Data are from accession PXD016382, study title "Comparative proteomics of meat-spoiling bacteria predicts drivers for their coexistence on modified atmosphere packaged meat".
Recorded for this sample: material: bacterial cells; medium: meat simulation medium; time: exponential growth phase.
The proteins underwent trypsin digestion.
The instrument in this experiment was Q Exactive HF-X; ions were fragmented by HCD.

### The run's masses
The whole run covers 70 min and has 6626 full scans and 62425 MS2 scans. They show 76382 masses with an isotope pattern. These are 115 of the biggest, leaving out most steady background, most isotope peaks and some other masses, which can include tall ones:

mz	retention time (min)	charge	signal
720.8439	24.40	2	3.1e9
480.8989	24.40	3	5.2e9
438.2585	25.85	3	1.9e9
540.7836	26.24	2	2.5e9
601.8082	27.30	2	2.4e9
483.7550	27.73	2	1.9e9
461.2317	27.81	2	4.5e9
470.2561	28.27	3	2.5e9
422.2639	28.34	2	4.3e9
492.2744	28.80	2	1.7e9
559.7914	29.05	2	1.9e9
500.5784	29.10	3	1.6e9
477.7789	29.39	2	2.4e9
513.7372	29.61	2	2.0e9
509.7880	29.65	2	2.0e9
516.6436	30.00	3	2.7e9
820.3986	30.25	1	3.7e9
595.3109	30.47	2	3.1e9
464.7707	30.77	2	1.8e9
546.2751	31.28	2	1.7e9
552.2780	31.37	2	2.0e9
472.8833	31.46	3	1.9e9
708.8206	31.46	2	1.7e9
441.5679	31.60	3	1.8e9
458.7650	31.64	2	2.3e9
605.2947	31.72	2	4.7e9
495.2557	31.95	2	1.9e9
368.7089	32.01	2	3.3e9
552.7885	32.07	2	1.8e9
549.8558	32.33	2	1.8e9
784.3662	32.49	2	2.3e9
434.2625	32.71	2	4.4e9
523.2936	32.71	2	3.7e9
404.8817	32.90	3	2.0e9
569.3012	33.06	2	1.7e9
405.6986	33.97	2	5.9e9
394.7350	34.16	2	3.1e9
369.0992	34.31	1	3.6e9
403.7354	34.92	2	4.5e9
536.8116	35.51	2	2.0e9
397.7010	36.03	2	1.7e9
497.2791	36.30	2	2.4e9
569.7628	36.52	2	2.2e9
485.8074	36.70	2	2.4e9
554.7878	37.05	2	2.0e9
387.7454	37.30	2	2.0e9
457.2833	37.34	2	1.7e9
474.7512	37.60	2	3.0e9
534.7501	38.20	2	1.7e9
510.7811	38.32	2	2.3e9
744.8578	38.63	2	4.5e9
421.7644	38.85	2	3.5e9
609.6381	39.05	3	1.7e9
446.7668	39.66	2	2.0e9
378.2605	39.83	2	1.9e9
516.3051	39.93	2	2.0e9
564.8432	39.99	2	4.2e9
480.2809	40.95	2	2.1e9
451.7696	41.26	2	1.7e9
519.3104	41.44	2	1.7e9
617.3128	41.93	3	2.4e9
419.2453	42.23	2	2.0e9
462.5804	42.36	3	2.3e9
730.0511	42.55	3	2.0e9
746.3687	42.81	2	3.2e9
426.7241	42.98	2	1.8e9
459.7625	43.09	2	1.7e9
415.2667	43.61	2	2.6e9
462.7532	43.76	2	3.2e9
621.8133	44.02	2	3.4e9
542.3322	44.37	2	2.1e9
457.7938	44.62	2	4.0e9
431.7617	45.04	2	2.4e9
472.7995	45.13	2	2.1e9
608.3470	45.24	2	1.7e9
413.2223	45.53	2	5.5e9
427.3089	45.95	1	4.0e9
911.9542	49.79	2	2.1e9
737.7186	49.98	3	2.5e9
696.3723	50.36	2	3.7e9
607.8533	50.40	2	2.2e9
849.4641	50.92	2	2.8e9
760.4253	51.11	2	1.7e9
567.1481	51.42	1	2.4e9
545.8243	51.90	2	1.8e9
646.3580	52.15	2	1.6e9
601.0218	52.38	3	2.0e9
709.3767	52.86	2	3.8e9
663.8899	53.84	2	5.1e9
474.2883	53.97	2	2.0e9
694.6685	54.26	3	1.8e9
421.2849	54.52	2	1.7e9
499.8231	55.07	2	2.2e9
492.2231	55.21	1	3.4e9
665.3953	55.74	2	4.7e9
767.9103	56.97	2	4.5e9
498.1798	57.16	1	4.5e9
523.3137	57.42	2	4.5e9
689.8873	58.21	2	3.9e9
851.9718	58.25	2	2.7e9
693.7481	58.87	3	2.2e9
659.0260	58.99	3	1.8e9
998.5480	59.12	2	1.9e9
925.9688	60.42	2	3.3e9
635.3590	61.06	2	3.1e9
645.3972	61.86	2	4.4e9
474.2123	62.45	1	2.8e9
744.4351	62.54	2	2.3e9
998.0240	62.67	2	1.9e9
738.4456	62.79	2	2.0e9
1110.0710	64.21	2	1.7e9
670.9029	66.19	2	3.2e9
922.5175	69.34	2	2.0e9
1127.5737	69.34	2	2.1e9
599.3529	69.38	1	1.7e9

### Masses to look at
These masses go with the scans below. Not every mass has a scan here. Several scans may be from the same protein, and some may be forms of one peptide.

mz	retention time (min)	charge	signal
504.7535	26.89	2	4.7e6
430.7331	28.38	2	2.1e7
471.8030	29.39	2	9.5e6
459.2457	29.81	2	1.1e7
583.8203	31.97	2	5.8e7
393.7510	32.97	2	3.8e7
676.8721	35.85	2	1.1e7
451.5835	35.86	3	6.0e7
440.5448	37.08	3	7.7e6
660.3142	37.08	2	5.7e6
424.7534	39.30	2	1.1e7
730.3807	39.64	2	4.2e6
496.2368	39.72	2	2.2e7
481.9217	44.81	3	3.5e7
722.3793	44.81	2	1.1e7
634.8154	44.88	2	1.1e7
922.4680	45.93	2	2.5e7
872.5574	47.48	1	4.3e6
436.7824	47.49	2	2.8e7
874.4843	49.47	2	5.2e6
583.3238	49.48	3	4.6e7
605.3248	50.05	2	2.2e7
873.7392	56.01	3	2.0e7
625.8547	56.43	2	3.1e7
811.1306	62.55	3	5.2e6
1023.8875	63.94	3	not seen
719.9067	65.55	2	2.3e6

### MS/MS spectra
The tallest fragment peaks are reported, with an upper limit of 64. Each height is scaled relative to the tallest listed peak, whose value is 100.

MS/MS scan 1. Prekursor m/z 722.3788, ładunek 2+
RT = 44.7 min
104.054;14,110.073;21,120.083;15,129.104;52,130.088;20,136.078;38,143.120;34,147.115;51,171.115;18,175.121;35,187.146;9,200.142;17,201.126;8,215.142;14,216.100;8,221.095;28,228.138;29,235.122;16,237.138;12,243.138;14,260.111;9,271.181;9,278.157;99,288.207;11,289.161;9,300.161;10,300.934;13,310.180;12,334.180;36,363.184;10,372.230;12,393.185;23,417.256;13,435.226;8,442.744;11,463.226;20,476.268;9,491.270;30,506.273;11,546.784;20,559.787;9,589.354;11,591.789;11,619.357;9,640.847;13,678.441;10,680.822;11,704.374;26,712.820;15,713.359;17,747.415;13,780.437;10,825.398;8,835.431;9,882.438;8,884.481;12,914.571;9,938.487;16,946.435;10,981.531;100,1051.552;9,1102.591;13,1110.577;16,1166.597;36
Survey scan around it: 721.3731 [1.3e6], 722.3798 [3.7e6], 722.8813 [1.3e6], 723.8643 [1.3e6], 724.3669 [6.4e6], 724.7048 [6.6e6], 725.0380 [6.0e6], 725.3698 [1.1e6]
Candidate sequences:
- YGIEPHQIIDMK (prob. 99%)
Identified fragments: 104.054 -> imm. M, 110.073 -> imm. H, 129.104 -> y1-H2O, 130.088 -> y1-NH3, 136.078 -> imm. Y, 143.120 -> int(GI-CO), 147.115 -> y1, 171.115 -> int(GI), 215.142 -> int(IE-CO), 221.095 -> b2, 235.122 -> int(PH), 243.138 -> int(IE), 278.157 -> y2, 300.161 -> int(GIE), 334.180 -> b3, 363.184 -> int(PHQ), 393.185 -> y3, 442.744 -> y7++, 463.226 -> b4, 476.268 -> int(PHQI), 491.270 -> y8++, 506.273 -> y4, 546.784 -> y9-H2O++, 589.354 -> int(PHQII), 619.357 -> y5, 640.847 -> y11++, 747.415 -> y6, 825.398 -> b7, 884.481 -> y7, 938.487 -> b8, 981.531 -> y8, 1110.577 -> y9, 1166.597 -> b10

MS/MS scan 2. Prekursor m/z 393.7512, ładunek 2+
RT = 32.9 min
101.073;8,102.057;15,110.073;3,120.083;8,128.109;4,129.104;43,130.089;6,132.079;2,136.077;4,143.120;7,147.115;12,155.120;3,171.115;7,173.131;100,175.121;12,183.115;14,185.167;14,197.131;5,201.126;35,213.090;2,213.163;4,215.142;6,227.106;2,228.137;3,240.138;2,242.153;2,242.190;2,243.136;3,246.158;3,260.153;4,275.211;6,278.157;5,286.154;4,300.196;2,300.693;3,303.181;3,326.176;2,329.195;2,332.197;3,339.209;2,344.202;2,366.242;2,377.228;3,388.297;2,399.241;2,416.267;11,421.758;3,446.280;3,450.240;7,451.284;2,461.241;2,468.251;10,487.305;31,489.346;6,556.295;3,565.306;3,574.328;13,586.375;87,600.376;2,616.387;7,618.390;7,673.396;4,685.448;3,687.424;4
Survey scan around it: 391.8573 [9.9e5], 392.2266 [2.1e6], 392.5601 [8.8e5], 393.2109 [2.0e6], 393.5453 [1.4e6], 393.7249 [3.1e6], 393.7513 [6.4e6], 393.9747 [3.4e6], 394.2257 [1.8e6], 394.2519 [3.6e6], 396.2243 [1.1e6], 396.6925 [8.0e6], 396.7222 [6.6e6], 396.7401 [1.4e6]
Candidate sequences:
- TVVALQR (prob. 99%)
Identified fragments: 101.073 -> imm. Q, 143.120 -> int(VA-CO), 171.115 -> int(VA), 173.131 -> a2, 175.121 -> y1, 183.115 -> b2-H2O, 201.126 -> b2, 242.153 -> int(LQ), 286.154 -> y2-NH3, 300.196 -> b3, 303.181 -> y2, 399.241 -> y3-NH3, 416.267 -> y3, 487.305 -> y4, 586.375 -> y5, 685.448 -> y6

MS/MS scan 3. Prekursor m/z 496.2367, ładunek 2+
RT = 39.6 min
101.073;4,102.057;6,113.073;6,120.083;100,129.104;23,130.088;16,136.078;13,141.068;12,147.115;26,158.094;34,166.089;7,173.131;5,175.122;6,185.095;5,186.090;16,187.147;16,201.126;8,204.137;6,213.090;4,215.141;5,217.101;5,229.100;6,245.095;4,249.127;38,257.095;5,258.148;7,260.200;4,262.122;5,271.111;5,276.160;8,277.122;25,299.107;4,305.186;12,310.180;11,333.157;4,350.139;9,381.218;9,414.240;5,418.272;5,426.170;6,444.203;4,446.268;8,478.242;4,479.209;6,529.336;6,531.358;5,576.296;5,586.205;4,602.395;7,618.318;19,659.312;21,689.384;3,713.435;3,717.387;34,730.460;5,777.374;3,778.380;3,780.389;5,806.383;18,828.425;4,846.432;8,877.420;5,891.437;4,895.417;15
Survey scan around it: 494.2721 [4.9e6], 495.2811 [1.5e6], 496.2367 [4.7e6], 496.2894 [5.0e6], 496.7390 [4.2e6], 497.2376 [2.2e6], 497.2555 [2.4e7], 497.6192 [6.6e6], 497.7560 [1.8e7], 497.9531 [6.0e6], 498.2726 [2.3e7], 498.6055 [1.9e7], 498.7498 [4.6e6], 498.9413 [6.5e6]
Candidate sequences:
- NAFYDAYK (prob. 99%)
Identified fragments: 120.083 -> imm. F, 129.104 -> y1-H2O, 130.088 -> y1-NH3, 136.078 -> imm. Y, 147.115 -> y1, 158.094 -> a2, 186.090 -> b2, 310.180 -> y2, 333.157 -> b3, 350.139 -> int(YDA), 381.218 -> y3, 426.170 -> int(FYD), 659.312 -> y5, 806.383 -> y6, 877.420 -> y7
Apparently also in the isolation window: FNQALITGK [z=2] - 204.137 -> y2, 262.122 -> b2, 305.186 -> y3, 418.272 -> y4, 531.358 -> y5, 602.395 -> y6, 730.460 -> y7

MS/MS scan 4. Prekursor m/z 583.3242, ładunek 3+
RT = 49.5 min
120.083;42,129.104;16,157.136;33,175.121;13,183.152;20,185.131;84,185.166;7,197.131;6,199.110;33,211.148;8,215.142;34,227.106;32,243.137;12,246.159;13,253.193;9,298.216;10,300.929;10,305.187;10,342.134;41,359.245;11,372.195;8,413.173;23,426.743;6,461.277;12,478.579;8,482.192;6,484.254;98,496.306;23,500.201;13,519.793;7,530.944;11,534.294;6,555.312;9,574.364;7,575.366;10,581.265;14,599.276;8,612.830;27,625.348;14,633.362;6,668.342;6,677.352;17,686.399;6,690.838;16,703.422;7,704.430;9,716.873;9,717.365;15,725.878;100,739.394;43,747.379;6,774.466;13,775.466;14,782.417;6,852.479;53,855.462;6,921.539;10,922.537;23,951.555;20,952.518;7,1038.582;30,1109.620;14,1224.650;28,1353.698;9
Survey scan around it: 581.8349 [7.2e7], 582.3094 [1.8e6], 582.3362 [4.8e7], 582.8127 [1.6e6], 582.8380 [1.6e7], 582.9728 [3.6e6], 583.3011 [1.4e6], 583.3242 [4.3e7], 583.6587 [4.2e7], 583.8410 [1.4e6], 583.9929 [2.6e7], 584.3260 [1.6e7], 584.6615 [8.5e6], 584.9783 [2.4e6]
Candidate sequences:
- LAIPEDASVLNEHLAR (prob. 99%)
Identified fragments: 157.136 -> a2, 175.121 -> y1, 183.152 -> int(IP-CO), 185.131 -> b2, 199.110 -> int(PE-CO), 211.148 -> int(IP), 227.106 -> int(PE), 246.159 -> y2, 298.216 -> b3, 342.134 -> int(PED), 359.245 -> y3, 413.173 -> int(PEDA), 426.743 -> y7++, 484.254 -> y13+++, 496.306 -> y4, 519.793 -> y9++, 555.312 -> y10++, 599.276 -> int(PEDASV), 612.830 -> y11++, 625.348 -> y5, 668.342 -> y12-H2O++, 677.352 -> y12++, 716.873 -> y13-H2O++, 717.365 -> y13-NH3++, 725.878 -> y13++, 739.394 -> y6, 782.417 -> y14++, 852.479 -> y7, 951.555 -> y8, 1038.582 -> y9, 1109.620 -> y10, 1224.650 -> y11, 1353.698 -> y12

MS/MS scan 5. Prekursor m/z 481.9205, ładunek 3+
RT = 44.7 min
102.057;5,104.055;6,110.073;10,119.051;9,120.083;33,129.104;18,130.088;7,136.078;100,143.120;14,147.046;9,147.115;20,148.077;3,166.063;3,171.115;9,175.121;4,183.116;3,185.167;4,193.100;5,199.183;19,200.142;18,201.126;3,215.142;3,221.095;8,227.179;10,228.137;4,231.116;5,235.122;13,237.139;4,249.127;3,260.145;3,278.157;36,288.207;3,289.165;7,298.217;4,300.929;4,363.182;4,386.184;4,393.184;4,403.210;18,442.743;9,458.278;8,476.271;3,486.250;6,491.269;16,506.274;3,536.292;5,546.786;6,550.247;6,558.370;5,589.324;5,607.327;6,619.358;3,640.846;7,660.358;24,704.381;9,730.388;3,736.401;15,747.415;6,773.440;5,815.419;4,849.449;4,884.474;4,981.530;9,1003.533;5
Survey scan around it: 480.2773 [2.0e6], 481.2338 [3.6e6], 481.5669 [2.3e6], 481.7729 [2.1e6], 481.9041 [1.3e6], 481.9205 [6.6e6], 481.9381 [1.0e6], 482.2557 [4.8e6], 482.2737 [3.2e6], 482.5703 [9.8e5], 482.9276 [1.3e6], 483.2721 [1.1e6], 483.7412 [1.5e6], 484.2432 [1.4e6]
Same neutral mass as scan 1, in a different charge state and at about the same time. Shared peaks include scan 1's y4, y5, y6, y7, y7++, y8, y8++ and y11++.
Candidate sequences:
- YGIEPHQIIDMK (prob. 99%)
Identified fragments: 102.057 -> imm. E, 104.055 -> imm. M, 110.073 -> imm. H, 129.104 -> y1-H2O, 130.088 -> y1-NH3, 136.078 -> imm. Y, 143.120 -> int(GI-CO), 147.115 -> y1, 171.115 -> int(GI), 193.100 -> a2, 199.183 -> int(II-CO), 221.095 -> b2, 227.179 -> int(II), 235.122 -> int(PH), 260.145 -> y2-H2O, 278.157 -> y2, 363.182 -> int(PHQ), 393.184 -> y3, 442.743 -> y7++, 476.271 -> int(PHQI), 491.269 -> y8++, 506.274 -> y4, 546.786 -> y9-H2O++, 619.358 -> y5, 640.846 -> y11++, 704.381 -> int(PHQIID), 730.388 -> y6-NH3, 747.415 -> y6, 884.474 -> y7, 981.530 -> y8

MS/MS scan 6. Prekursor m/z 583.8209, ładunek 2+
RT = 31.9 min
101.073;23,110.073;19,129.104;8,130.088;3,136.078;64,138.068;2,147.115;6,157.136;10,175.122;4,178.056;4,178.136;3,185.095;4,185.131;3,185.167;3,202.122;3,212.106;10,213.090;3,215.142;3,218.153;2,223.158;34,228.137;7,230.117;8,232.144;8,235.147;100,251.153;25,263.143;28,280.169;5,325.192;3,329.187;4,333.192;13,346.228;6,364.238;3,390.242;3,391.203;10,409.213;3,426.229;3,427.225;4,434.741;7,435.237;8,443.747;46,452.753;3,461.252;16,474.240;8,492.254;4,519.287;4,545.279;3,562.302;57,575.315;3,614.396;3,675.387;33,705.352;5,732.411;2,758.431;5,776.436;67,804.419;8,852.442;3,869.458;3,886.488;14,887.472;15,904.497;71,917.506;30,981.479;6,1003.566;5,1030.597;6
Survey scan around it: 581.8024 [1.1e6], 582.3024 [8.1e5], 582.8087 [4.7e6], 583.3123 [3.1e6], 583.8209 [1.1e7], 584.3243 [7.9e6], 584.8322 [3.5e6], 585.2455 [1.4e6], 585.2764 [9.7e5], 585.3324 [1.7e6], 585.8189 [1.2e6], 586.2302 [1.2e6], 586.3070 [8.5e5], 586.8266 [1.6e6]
Candidate sequences:
- YVQTLTQTGR (prob. 99%)
Identified fragments: 101.073 -> imm. Q, 136.078 -> imm. Y, 175.122 -> y1, 202.122 -> int(QT-CO), 212.106 -> int(QT-H2O), 215.142 -> int(TL), 228.137 -> int(VQ), 230.117 -> int(QT), 232.144 -> y2, 235.147 -> a2, 263.143 -> b2, 329.187 -> int(VQT), 333.192 -> y3, 391.203 -> b3, 443.747 -> y8-H2O++, 452.753 -> y8++, 461.252 -> y4, 474.240 -> b4-H2O, 492.254 -> b4, 545.279 -> y5-NH3, 562.302 -> y5, 675.387 -> y6, 758.431 -> y7-H2O, 776.436 -> y7, 886.488 -> y8-H2O, 887.472 -> y8-NH3, 904.497 -> y8, 1003.566 -> y9

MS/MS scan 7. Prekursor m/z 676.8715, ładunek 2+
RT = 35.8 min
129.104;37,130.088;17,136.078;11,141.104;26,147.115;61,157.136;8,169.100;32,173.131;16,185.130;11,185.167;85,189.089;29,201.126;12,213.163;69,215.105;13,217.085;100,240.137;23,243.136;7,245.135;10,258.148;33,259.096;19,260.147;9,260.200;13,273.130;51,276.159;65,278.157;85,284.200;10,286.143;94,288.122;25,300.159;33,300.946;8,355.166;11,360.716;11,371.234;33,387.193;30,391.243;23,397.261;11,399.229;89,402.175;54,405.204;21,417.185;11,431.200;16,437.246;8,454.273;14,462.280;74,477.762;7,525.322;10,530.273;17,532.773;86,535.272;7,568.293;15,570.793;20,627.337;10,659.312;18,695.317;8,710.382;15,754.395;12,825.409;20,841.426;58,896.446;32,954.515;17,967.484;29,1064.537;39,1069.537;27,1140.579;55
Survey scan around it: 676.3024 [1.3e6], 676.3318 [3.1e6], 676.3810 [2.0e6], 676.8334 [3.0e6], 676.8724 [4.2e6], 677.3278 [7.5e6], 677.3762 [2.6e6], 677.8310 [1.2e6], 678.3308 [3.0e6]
Candidate sequences:
- VLADISNDQHLK (prob. 99%)
Identified fragments: 129.104 -> y1-H2O, 130.088 -> y1-NH3, 147.115 -> y1, 185.167 -> a2, 213.163 -> b2, 260.200 -> y2, 284.200 -> b3, 300.159 -> int(LAD), 371.234 -> a4, 387.193 -> int(ADIS), 397.261 -> y3, 399.229 -> b4, 477.762 -> y8++, 525.322 -> y4, 535.272 -> y9++, 570.793 -> y10++, 627.337 -> y11++, 754.395 -> y6, 841.426 -> y7, 954.515 -> y8, 1069.537 -> y9, 1140.579 -> y10

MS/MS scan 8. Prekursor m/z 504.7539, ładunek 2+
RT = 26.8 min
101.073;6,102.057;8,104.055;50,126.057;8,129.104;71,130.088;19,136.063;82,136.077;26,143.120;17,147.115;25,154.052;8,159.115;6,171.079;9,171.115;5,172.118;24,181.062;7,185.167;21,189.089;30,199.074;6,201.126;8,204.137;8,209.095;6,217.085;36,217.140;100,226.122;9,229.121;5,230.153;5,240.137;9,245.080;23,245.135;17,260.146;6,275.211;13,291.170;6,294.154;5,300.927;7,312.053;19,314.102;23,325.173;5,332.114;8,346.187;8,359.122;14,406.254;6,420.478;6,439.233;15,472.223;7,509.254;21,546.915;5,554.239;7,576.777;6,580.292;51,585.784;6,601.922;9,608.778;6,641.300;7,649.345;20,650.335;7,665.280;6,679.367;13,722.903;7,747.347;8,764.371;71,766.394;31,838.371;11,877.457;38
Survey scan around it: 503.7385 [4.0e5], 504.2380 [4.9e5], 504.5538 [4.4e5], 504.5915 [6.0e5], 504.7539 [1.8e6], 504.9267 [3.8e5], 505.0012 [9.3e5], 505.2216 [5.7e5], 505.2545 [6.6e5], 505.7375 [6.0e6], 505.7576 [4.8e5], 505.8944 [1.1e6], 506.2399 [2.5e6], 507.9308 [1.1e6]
Candidate sequences:
- MLDNEMKK (prob. 99%)
Identified fragments: 102.057 -> imm. E, 104.055 -> imm. M, 129.104 -> y1-H2O, 130.088 -> y1-NH3, 147.115 -> y1, 217.140 -> a2, 245.135 -> b2, 275.211 -> y2, 325.173 -> y5++, 359.122 -> int(DNE), 406.254 -> y3, 439.233 -> y7++, 649.345 -> y5, 747.347 -> y6-NH3, 764.371 -> y6, 877.457 -> y7
Apparently also in the isolation window: DESVAYGNR [z=2] - 245.080 -> b2, 332.114 -> b3, 346.187 -> y3, 509.254 -> y4, 580.292 -> y5, 766.394 -> y7

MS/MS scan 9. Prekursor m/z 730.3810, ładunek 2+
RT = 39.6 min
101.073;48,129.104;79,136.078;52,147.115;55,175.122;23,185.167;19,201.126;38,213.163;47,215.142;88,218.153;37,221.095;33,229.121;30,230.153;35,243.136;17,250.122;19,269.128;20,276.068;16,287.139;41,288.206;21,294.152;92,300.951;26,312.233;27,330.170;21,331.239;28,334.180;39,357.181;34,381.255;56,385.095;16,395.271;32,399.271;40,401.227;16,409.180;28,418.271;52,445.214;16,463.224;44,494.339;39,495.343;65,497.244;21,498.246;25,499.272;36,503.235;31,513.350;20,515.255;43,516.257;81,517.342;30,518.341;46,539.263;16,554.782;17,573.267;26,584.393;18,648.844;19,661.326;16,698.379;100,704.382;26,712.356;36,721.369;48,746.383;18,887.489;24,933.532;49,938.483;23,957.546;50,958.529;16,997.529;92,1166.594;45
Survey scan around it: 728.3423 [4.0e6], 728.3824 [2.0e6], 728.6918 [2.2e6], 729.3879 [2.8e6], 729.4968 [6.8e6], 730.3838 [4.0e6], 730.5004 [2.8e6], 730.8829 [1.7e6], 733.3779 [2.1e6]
Compared with scan 1, this peptide measures about 16.00 Da heavier. Recurring here: that scan's b2, b3, b4, b8, b10 and y1. Shifted by that mass, divided by the ion's charge: that scan's y3 to 409.180, y8 to 997.529, y8++ to 499.272, y11++ to 648.844.
Candidate sequences:
- YGIEPHQIIDM[+15.9949]K (prob. 90%)
Identified fragments: 101.073 -> imm. Q, 129.104 -> y1-H2O, 136.078 -> imm. Y, 147.115 -> y1, 221.095 -> b2, 230.153 -> y2-CH4SO, 294.152 -> y2, 334.180 -> b3, 409.180 -> y3, 445.214 -> b4-H2O, 463.224 -> b4, 499.272 -> y8++, 554.782 -> y9-H2O++, 648.844 -> y11++, 698.379 -> parent-CH4SO++, 704.382 -> int(PHQIID), 721.369 -> parent-H2O++, 746.383 -> y6-NH3, 933.532 -> y8-CH4SO, 938.483 -> b8, 997.529 -> y8, 1166.594 -> b10

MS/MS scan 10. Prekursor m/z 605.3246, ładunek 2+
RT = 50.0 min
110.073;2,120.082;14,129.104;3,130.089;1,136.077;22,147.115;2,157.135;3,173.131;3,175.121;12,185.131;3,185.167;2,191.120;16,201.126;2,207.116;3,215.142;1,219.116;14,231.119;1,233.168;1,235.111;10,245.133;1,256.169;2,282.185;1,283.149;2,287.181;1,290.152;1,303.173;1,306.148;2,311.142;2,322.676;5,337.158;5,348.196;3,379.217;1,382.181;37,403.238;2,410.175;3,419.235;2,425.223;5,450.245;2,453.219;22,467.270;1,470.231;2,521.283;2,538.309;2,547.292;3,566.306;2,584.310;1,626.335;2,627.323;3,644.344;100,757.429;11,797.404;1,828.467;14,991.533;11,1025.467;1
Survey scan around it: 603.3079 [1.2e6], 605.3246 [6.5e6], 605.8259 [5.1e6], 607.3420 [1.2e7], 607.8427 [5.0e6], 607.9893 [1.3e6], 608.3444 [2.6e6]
Candidate sequences:
- AFYAIPGSLDR (prob. 99%)
Identified fragments: 120.082 -> imm. F, 136.077 -> imm. Y, 157.135 -> int(AI-CO), 173.131 -> int(SL-CO), 175.121 -> y1, 185.131 -> int(AI), 191.120 -> a2, 201.126 -> int(SL), 207.116 -> int(YA-CO), 219.116 -> b2, 235.111 -> int(YA), 282.185 -> int(AIP), 283.149 -> int(FY-CO), 290.152 -> y2, 311.142 -> int(FY), 322.676 -> y6++, 348.196 -> int(YAI), 379.217 -> y7++, 382.181 -> b3, 403.238 -> y3, 425.223 -> a4, 453.219 -> b4, 470.231 -> int(PGSLD), 538.309 -> a5, 547.292 -> y5, 566.306 -> b5, 626.335 -> y6-H2O, 627.323 -> y6-NH3, 644.344 -> y6, 757.429 -> y7, 828.467 -> y8, 991.533 -> y9

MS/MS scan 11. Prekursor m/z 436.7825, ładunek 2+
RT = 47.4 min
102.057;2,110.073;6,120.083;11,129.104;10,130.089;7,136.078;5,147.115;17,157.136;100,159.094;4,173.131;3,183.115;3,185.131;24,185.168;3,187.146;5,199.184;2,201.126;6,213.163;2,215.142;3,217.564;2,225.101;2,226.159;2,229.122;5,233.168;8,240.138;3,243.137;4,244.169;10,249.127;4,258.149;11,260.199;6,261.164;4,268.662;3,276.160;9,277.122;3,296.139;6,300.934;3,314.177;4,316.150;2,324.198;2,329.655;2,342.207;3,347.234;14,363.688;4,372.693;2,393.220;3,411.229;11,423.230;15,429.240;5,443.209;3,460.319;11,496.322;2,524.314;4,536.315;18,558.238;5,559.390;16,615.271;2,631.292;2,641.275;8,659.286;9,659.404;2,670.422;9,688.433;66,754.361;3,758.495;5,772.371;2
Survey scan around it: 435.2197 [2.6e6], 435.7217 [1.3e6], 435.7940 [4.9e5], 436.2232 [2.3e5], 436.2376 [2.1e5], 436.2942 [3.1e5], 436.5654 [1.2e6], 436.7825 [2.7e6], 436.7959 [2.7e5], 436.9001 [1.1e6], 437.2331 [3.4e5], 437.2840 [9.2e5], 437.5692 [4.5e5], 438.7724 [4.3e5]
Candidate sequences:
- AIEVLSIK (prob. 99%)
Identified fragments: 102.057 -> imm. E, 129.104 -> y1-H2O, 130.089 -> y1-NH3, 147.115 -> y1, 157.136 -> a2, 173.131 -> int(LS-CO), 183.115 -> int(LS-H2O), 185.131 -> b2, 185.168 -> int(VL-CO), 201.126 -> int(LS), 213.163 -> int(VL), 215.142 -> int(IE-CO), 229.122 -> int(EV), 243.137 -> int(IE), 260.199 -> y2, 314.177 -> b3, 324.198 -> int(IEV-H2O), 342.207 -> int(IEV), 347.234 -> y3, 429.240 -> int(EVLS), 460.319 -> y4, 559.390 -> y5, 670.422 -> y6-H2O, 688.433 -> y6
Apparently also in the isolation window: ASHFDTILFEK [z=3] - 276.160 -> y2, 296.139 -> b3, 423.230 -> y3, 443.209 -> b4, 536.315 -> y4, 558.238 -> b5, 659.286 -> b6, 772.371 -> b7

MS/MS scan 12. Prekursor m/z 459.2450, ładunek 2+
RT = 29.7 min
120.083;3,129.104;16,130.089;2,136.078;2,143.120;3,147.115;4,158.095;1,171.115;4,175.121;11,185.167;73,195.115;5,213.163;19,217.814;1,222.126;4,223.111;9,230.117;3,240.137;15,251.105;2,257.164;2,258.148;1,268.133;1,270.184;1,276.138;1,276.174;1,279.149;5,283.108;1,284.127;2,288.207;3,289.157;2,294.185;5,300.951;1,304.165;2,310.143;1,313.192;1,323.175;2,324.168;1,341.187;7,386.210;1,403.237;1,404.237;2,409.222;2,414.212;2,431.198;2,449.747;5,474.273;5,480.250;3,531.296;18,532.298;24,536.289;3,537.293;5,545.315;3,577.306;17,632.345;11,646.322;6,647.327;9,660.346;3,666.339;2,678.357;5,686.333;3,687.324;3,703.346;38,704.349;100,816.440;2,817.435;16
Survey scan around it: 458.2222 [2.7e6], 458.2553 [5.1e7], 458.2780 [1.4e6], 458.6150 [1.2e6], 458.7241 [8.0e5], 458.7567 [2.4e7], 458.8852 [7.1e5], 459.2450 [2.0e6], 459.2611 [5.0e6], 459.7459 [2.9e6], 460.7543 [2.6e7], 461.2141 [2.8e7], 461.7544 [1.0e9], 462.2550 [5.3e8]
Candidate sequences:
- [-17.0265]-QKTPGEFK (prob. 99%)
Identified fragments: 120.083 -> imm. F, 129.104 -> y1-H2O, 130.089 -> y1-NH3, 147.115 -> y1, 222.126 -> b2-H2O, 223.111 -> b2-NH3, 240.137 -> b2, 276.174 -> y2-H2O, 289.157 -> y5++, 294.185 -> y2, 313.192 -> a3, 323.175 -> b3-H2O, 341.187 -> b3, 480.250 -> y4, 577.306 -> y5, 660.346 -> y6-H2O, 678.357 -> y6
Apparently also in the isolation window: VLGNGAVER [z=2] - 175.121 -> y1, 213.163 -> b2, 270.184 -> b3, 304.165 -> y2, 403.237 -> y3, 474.273 -> y4, 531.296 -> y5

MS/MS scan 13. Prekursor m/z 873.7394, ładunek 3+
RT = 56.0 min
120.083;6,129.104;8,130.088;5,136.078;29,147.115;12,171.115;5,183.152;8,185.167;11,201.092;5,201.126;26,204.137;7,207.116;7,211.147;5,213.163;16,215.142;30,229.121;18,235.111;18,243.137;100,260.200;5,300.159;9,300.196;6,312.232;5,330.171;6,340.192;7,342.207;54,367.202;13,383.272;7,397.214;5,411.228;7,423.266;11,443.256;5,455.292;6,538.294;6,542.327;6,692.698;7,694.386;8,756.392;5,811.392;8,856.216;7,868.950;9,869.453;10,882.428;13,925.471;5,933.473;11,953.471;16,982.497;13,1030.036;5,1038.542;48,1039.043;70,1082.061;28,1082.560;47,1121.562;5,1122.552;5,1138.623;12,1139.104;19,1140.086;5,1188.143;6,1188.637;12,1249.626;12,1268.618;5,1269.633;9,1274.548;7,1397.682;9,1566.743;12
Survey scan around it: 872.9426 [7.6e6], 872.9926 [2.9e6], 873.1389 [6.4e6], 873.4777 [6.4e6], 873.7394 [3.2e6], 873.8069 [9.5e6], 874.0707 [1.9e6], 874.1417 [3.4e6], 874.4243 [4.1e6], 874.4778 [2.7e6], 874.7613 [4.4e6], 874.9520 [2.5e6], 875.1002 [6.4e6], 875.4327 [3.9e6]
Candidate sequences:
- DLAEVAMEHDYYEVAADESIYGK as its M+1 isotope (prob. 90%)
Identified fragments: 129.104 -> y1-H2O, 130.088 -> y1-NH3, 136.078 -> imm. Y, 147.115 -> y1, 201.126 -> a2, 204.137 -> y2, 229.121 -> b2, 300.159 -> b3, 367.202 -> y3, 811.392 -> y7, 882.428 -> y8, 953.471 -> y9, 1274.548 -> b11

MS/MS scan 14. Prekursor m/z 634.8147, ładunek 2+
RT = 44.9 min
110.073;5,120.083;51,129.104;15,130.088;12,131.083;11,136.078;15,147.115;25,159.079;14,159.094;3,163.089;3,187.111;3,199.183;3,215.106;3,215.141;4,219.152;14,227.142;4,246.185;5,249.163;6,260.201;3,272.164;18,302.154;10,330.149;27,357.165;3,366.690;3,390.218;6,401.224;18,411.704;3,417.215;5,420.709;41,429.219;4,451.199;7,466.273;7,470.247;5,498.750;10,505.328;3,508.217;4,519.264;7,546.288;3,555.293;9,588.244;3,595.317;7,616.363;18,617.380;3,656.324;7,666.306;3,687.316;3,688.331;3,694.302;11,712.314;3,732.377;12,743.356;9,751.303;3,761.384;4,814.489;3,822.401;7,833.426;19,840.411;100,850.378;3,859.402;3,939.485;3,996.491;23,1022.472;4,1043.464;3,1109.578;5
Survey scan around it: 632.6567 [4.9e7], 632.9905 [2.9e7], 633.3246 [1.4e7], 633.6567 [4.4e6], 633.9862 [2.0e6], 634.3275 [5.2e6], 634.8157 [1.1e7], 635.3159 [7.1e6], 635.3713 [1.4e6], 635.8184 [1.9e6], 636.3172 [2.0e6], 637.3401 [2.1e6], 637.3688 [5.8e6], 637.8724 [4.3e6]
Candidate sequences:
- [-17.0265]-QAFVPSHEGWK (prob. 99%)
Identified fragments: 110.073 -> imm. H, 120.083 -> imm. F, 129.104 -> y1-H2O, 130.088 -> y1-NH3, 147.115 -> y1, 159.094 -> imm. W, 302.154 -> a3, 330.149 -> b3, 390.218 -> y3, 401.224 -> a4, 411.704 -> y7-H2O++, 420.709 -> y7++, 429.219 -> b4, 451.199 -> int(PSHE), 470.247 -> y8++, 519.264 -> y4, 656.324 -> y5, 694.302 -> int(PSHEGW), 743.356 -> y6, 822.401 -> y7-H2O, 840.411 -> y7, 939.485 -> y8

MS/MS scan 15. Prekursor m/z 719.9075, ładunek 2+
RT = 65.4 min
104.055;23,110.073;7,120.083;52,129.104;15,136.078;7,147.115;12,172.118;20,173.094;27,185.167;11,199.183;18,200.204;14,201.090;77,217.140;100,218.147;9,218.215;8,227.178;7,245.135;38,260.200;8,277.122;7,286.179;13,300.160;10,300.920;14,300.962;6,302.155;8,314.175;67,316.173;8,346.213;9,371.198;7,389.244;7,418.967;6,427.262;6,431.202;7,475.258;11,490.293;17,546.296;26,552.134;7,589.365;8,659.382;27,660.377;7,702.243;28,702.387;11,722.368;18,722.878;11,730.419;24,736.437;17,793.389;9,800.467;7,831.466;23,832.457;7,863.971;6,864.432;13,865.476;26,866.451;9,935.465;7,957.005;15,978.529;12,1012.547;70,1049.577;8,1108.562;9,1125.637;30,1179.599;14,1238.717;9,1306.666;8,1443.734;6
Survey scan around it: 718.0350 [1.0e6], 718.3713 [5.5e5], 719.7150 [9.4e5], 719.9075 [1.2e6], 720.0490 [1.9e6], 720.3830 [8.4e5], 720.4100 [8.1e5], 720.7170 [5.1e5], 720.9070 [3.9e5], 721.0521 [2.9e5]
Candidate sequences:
- AEIIFEFVTELK (prob. 99%)
Identified fragments: 120.083 -> imm. F, 129.104 -> y1-H2O, 147.115 -> y1, 173.094 -> a2, 199.183 -> int(II-CO), 201.090 -> b2, 227.178 -> int(II), 260.200 -> y2, 277.122 -> int(FE), 286.179 -> a3, 314.175 -> b3, 389.244 -> y3, 427.262 -> b4, 490.293 -> y4, 589.365 -> y5, 736.437 -> y6, 865.476 -> y7, 1012.547 -> y8, 1125.637 -> y9, 1179.599 -> b10, 1238.717 -> y10
Apparently also in the isolation window: MLADIAVHDAAAFTALAEQAK [z=3] - 245.135 -> b2, 316.173 -> b3, 346.213 -> y3, 431.202 -> b4, 475.258 -> y4, 546.296 -> y5, 659.382 -> y6, 730.419 -> y7, 831.466 -> y8, 1049.577 -> y10, 1108.562 -> b11, 1443.734 -> y14

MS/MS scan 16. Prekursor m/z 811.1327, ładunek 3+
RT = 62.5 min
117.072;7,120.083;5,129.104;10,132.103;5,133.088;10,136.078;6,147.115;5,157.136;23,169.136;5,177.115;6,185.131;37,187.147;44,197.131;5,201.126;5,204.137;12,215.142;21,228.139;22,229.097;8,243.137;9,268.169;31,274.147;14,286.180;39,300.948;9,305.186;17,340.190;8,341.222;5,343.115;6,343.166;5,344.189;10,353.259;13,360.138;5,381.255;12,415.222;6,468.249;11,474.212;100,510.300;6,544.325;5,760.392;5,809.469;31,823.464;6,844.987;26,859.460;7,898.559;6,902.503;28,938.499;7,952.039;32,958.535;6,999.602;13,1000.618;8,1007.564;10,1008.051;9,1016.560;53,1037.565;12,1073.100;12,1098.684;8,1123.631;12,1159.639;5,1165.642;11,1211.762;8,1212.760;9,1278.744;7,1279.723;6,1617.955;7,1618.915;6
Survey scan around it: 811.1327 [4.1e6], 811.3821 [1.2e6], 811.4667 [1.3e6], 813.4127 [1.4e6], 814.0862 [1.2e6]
Candidate sequences:
- LATIEVDAPLEIKVDELLYTGK as its M+1 isotope (prob. 99%)
Identified fragments: 129.104 -> y1-H2O, 136.078 -> imm. Y, 147.115 -> y1, 157.136 -> a2, 185.131 -> b2, 187.147 -> int(TI-CO), 197.131 -> int(TI-H2O), 204.137 -> y2, 215.142 -> int(TI), 243.137 -> int(IE), 268.169 -> b3-H2O, 286.180 -> b3, 305.186 -> y3, 340.190 -> int(PLE), 344.189 -> int(TIE), 381.255 -> b4-H2O, 415.222 -> int(ATIE), 468.249 -> y4, 510.300 -> b5-H2O, 809.469 -> y14++, 823.464 -> y7, 844.987 -> y15++, 902.503 -> y16++, 938.499 -> y8, 952.039 -> y17++, 1007.564 -> y18-H2O++, 1008.051 -> y18-NH3++, 1016.560 -> y18++, 1037.565 -> y9, 1073.100 -> y19++, 1123.631 -> y20++, 1278.744 -> y11

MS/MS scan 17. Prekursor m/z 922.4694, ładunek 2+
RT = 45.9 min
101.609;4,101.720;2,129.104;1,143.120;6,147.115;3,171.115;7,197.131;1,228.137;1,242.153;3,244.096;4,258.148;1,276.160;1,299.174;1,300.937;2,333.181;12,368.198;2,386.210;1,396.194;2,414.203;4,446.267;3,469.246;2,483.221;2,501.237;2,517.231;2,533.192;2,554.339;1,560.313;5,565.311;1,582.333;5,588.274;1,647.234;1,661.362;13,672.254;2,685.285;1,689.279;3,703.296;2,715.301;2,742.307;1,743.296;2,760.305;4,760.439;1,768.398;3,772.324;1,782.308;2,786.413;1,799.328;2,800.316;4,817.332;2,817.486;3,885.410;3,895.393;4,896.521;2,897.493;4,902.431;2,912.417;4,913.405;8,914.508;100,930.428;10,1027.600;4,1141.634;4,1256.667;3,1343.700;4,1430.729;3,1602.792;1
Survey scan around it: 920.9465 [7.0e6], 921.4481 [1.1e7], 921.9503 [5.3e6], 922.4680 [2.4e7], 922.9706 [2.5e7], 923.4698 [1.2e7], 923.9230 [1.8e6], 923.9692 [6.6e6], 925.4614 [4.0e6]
Candidate sequences:
- GLAGDSSDNIPGVTNIGEK (prob. 99%)
Identified fragments: 129.104 -> y1-H2O, 143.120 -> a2, 147.115 -> y1, 171.115 -> b2, 228.137 -> int(NI), 242.153 -> b3, 244.096 -> int(AGD), 258.148 -> y2-H2O, 276.160 -> y2, 299.174 -> b4, 333.181 -> y3, 386.210 -> a5, 396.194 -> b5-H2O, 414.203 -> b5, 446.267 -> y4, 469.246 -> int(PGVTN), 483.221 -> b6-H2O, 501.237 -> b6, 560.313 -> y5, 582.333 -> int(PGVTNI), 588.274 -> b7, 661.362 -> y6, 685.285 -> b8-H2O, 703.296 -> b8, 760.439 -> y7, 799.328 -> b9-H2O, 800.316 -> b9-NH3, 902.431 -> a10, 912.417 -> b10-H2O, 913.405 -> b10-NH3, 914.508 -> y9, 930.428 -> b10, 1027.600 -> y10, 1141.634 -> y11, 1256.667 -> y12, 1343.700 -> y13, 1430.729 -> y14, 1602.792 -> y16

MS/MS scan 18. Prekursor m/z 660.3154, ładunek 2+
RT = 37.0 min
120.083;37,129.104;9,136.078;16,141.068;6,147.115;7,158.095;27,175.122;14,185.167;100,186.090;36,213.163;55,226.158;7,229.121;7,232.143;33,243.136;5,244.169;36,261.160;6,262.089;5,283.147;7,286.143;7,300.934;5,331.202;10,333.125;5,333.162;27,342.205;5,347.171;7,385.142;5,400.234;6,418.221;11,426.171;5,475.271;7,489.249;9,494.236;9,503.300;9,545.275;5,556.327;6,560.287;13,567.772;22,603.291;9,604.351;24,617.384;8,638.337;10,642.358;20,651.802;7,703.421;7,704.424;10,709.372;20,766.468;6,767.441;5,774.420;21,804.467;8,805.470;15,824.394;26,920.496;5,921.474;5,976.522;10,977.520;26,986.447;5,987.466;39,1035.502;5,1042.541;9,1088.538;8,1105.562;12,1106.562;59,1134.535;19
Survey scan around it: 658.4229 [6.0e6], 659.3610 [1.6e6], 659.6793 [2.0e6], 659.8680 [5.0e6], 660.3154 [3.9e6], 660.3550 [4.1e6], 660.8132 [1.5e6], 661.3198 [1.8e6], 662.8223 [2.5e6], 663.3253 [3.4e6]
Relative to scan 3, this peptide measures about 328.16 Da heavier. The peaks in common include scan 3's b2 and b3. Shifted by that mass: scan 3's y1 to 475.271 (y4 here), y2 to 638.337 (y5 here), y3 to 709.372 (y6 here), y5 to 987.466 (y8 here), y6 to 1134.535 (y9 here).
Candidate sequences:
- NAFYDAYKDGR (prob. 99%)
Identified fragments: 120.083 -> imm. F, 136.078 -> imm. Y, 158.095 -> a2, 175.122 -> y1, 186.090 -> b2, 232.143 -> y2, 333.162 -> b3, 347.171 -> y3, 426.171 -> int(FYD), 475.271 -> y4, 494.236 -> y8++, 567.772 -> y9++, 603.291 -> y10++, 638.337 -> y5, 651.802 -> parent-NH3++, 709.372 -> y6, 824.394 -> y7, 987.466 -> y8, 1134.535 -> y9
Apparently also in the isolation window: LVEGDTVTGTVAR [z=2] - 213.163 -> b2, 342.205 -> b3, 503.300 -> y5, 604.351 -> y6, 703.421 -> y7, 804.467 -> y8, 976.522 -> y10, 1105.562 -> y11

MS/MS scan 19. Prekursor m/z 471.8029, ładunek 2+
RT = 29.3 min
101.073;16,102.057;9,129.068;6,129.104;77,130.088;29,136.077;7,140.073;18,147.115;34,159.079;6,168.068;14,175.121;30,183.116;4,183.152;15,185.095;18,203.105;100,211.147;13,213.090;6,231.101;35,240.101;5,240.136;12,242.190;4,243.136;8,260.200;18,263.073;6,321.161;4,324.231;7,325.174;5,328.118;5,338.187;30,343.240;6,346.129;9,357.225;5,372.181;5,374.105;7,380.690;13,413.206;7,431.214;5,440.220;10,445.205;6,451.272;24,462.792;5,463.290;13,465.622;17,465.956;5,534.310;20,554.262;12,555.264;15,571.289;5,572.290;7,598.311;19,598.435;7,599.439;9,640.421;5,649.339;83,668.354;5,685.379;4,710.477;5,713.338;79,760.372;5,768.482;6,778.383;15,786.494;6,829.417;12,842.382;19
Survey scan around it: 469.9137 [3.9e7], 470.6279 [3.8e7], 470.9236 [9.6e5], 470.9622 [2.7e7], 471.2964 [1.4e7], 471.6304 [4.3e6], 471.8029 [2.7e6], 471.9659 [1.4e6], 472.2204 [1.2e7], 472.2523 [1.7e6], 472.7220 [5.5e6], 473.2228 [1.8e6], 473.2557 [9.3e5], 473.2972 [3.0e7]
Candidate sequences:
- RTVVALQR (prob. 90%)
Identified fragments: 101.073 -> imm. Q, 175.121 -> y1, 357.225 -> b3, 462.792 -> parent-H2O++, 463.290 -> parent-NH3++, 640.421 -> b6, 768.482 -> b7, 786.494 -> y7
Apparently also in the isolation window: TEDM[+15.9949]IYR [z=2] - 231.101 -> b2, 338.187 -> y2, 346.129 -> b3, 451.272 -> y3, 598.311 -> y4, 713.338 -> y5, 842.382 -> y6

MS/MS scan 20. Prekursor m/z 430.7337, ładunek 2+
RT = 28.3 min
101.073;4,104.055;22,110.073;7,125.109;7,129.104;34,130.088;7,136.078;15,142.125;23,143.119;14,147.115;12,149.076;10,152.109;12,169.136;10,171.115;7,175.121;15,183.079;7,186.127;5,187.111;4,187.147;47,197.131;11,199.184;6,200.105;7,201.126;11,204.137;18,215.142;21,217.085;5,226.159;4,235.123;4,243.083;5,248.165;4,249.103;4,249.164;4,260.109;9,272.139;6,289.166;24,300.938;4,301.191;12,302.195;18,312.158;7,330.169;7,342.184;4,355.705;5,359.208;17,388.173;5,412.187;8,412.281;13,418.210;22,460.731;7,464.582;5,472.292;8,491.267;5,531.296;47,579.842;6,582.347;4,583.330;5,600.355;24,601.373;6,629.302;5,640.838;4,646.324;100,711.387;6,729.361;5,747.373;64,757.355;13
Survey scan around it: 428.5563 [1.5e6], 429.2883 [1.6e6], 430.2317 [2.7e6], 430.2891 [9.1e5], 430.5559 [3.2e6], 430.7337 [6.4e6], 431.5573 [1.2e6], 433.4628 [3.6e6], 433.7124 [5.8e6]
Candidate sequences:
- LTDIENR (prob. 99%)
Identified fragments: 175.121 -> y1, 187.147 -> a2, 197.131 -> b2-H2O, 215.142 -> b2, 217.085 -> int(TD), 272.139 -> y2-NH3, 289.166 -> y2, 312.158 -> b3-H2O, 330.169 -> b3, 418.210 -> y3, 531.296 -> y4, 629.302 -> y5-NH3, 646.324 -> y5, 729.361 -> y6-H2O, 747.373 -> y6

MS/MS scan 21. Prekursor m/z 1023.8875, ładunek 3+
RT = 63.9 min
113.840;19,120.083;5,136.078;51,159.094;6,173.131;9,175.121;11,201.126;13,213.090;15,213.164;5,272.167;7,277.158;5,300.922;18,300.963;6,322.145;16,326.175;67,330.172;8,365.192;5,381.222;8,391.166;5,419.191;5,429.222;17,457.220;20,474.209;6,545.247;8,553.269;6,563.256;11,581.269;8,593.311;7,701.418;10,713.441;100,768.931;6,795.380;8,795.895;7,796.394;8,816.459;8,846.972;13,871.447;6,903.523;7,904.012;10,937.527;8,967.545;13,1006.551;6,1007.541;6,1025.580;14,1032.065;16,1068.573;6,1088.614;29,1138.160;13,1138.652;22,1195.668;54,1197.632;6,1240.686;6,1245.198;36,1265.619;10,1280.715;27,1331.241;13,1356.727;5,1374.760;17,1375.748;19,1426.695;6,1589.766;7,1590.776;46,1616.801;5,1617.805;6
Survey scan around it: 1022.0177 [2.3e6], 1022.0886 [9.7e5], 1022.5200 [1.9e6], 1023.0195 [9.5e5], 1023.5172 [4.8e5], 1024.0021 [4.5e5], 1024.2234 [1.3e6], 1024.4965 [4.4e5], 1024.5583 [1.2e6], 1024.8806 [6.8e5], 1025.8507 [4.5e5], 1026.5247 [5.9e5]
Candidate sequences:
- TGYSTAVDVLEQLRPQAPIVDDILHYR (prob. 90%)
Identified fragments: 136.078 -> imm. Y, 175.121 -> y1, 322.145 -> b3, 391.166 -> b4-H2O, 553.269 -> a6, 563.256 -> b6-H2O, 581.269 -> b6, 701.418 -> y5, 768.931 -> y13++, 846.972 -> y14++, 871.447 -> b16-NH3++, 903.523 -> y15++, 967.545 -> y16++, 1032.065 -> y17++, 1088.614 -> y18++, 1195.668 -> y20++, 1240.686 -> y10, 1245.198 -> y21++, 1280.715 -> y22++, 1331.241 -> y23++, 1374.760 -> y24++

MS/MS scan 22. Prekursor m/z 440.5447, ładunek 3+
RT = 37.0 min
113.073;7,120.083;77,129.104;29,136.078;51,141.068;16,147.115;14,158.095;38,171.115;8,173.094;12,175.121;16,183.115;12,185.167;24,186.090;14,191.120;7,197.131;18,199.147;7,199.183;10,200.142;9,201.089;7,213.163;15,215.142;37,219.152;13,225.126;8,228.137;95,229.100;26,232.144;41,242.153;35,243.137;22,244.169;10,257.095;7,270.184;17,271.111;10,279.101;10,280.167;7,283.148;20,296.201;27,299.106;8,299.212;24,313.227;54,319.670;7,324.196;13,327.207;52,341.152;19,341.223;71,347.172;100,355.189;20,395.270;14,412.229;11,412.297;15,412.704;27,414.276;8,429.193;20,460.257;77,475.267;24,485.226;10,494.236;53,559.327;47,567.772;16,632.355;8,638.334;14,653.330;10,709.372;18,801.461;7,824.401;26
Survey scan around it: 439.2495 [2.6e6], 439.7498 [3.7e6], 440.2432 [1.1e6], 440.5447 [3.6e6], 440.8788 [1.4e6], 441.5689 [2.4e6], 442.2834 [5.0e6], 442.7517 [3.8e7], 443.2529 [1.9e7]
The same neutral mass as scan 18, at another charge and at about the same time. Recurring here: that scan's y2, y3, y4, y5, y6, y7, y8++ and y9++.
Candidate sequences:
- NAFYDAYKDGR (prob. 99%)
Identified fragments: 120.083 -> imm. F, 136.078 -> imm. Y, 158.095 -> a2, 175.121 -> y1, 186.090 -> b2, 232.144 -> y2, 319.670 -> y5++, 347.172 -> y3, 355.189 -> y6++, 412.704 -> y7++, 475.267 -> y4, 494.236 -> y8++, 567.772 -> y9++, 638.334 -> y5, 709.372 -> y6, 824.401 -> y7

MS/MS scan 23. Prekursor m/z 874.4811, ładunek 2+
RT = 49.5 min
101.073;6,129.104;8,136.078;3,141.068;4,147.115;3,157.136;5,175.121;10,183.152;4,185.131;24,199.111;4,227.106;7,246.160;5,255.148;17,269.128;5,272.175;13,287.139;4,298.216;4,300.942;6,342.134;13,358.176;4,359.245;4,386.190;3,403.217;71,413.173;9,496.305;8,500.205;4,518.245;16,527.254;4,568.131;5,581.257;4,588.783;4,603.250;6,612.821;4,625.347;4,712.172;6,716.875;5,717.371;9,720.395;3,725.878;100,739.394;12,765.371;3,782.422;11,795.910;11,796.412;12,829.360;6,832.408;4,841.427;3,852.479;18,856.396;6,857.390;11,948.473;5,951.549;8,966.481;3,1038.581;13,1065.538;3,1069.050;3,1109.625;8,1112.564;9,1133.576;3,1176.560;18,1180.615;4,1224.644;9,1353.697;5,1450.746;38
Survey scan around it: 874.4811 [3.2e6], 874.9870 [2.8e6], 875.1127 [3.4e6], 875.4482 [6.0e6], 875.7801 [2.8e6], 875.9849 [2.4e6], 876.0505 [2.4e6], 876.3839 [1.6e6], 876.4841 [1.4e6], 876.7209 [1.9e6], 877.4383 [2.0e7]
The same neutral mass as scan 4, in a different charge state and at about the same time. Shared peaks include scan 4's y7, y8, y9, y10, y11, y12, y13++ and y14++.
Candidate sequences:
- LAIPEDASVLNEHLAR (prob. 99%)
Identified fragments: 157.136 -> a2, 175.121 -> y1, 185.131 -> b2, 199.111 -> int(PE-CO), 227.106 -> int(PE), 246.160 -> y2, 298.216 -> b3, 342.134 -> int(PED), 359.245 -> y3, 413.173 -> int(PEDA), 496.305 -> y4, 500.205 -> int(PEDAS), 625.347 -> y5, 716.875 -> y13-H2O++, 717.371 -> y13-NH3++, 725.878 -> y13++, 739.394 -> y6, 782.422 -> y14++, 852.479 -> y7, 951.549 -> y8, 1038.581 -> y9, 1109.625 -> y10, 1224.644 -> y11, 1353.697 -> y12, 1450.746 -> y13
Apparently also in the isolation window: GTQAEQIVDTYKIPHISTGDM[+15.9949]FR [z=3] - 287.139 -> b3, 358.176 -> b4, 829.360 -> y7, 1176.560 -> y10

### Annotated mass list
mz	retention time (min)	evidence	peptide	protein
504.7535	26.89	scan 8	MLDNEMKK	polA
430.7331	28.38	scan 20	LTDIENR	polA
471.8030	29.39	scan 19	RTVVALQR	polA
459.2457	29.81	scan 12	[-17.0265]-QKTPGEFK	polA
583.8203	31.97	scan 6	YVQTLTQTGR	polA
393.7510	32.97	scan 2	TVVALQR	polA
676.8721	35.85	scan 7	VLADISNDQHLK	polA
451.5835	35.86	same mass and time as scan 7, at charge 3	VLADISNDQHLK	polA
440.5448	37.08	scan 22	NAFYDAYKDGR	polA
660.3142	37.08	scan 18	NAFYDAYKDGR	polA
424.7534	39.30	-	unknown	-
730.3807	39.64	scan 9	YGIEPHQIIDM[+15.9949]K	polA
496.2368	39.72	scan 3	NAFYDAYK	polA
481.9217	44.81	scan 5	YGIEPHQIIDMK	polA
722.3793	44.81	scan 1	YGIEPHQIIDMK	polA
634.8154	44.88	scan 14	[-17.0265]-QAFVPSHEGWK	polA
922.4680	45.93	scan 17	GLAGDSSDNIPGVTNIGEK	polA
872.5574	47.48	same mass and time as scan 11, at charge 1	AIEVLSIK	polA
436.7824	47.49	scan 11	AIEVLSIK	polA
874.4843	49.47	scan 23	LAIPEDASVLNEHLAR	polA
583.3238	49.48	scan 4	LAIPEDASVLNEHLAR	polA
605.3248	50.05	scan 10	AFYAIPGSLDR	polA
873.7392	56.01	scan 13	DLAEVAMEHDYYEVAADESIYGK as its M+1 isotope	polA
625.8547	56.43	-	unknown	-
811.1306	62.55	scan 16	LATIEVDAPLEIKVDELLYTGK as its M+1 isotope	polA
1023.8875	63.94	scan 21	TGYSTAVDVLEQLRPQAPIVDDILHYR	polA
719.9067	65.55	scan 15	AEIIFEFVTELK	polA

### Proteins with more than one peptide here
- Scans 1, 2, 3, 4, 5, 6, 7, 8, 9, 10, 11, 12, 13, 14, 15, 16, 17, 18, 19, 20, 21, 22 and 23: 19 peptides of DNA polymerase I (polA, A0AAW9K2K1). These scans cover residues 19-29, 47-54, 73-91, 175-205, 249-270, 305-316, 383-390, 417-439, 443-458, 462-469, 520-526, 561-587, 615-624, 647-657 and 670-681 of its 886 residues.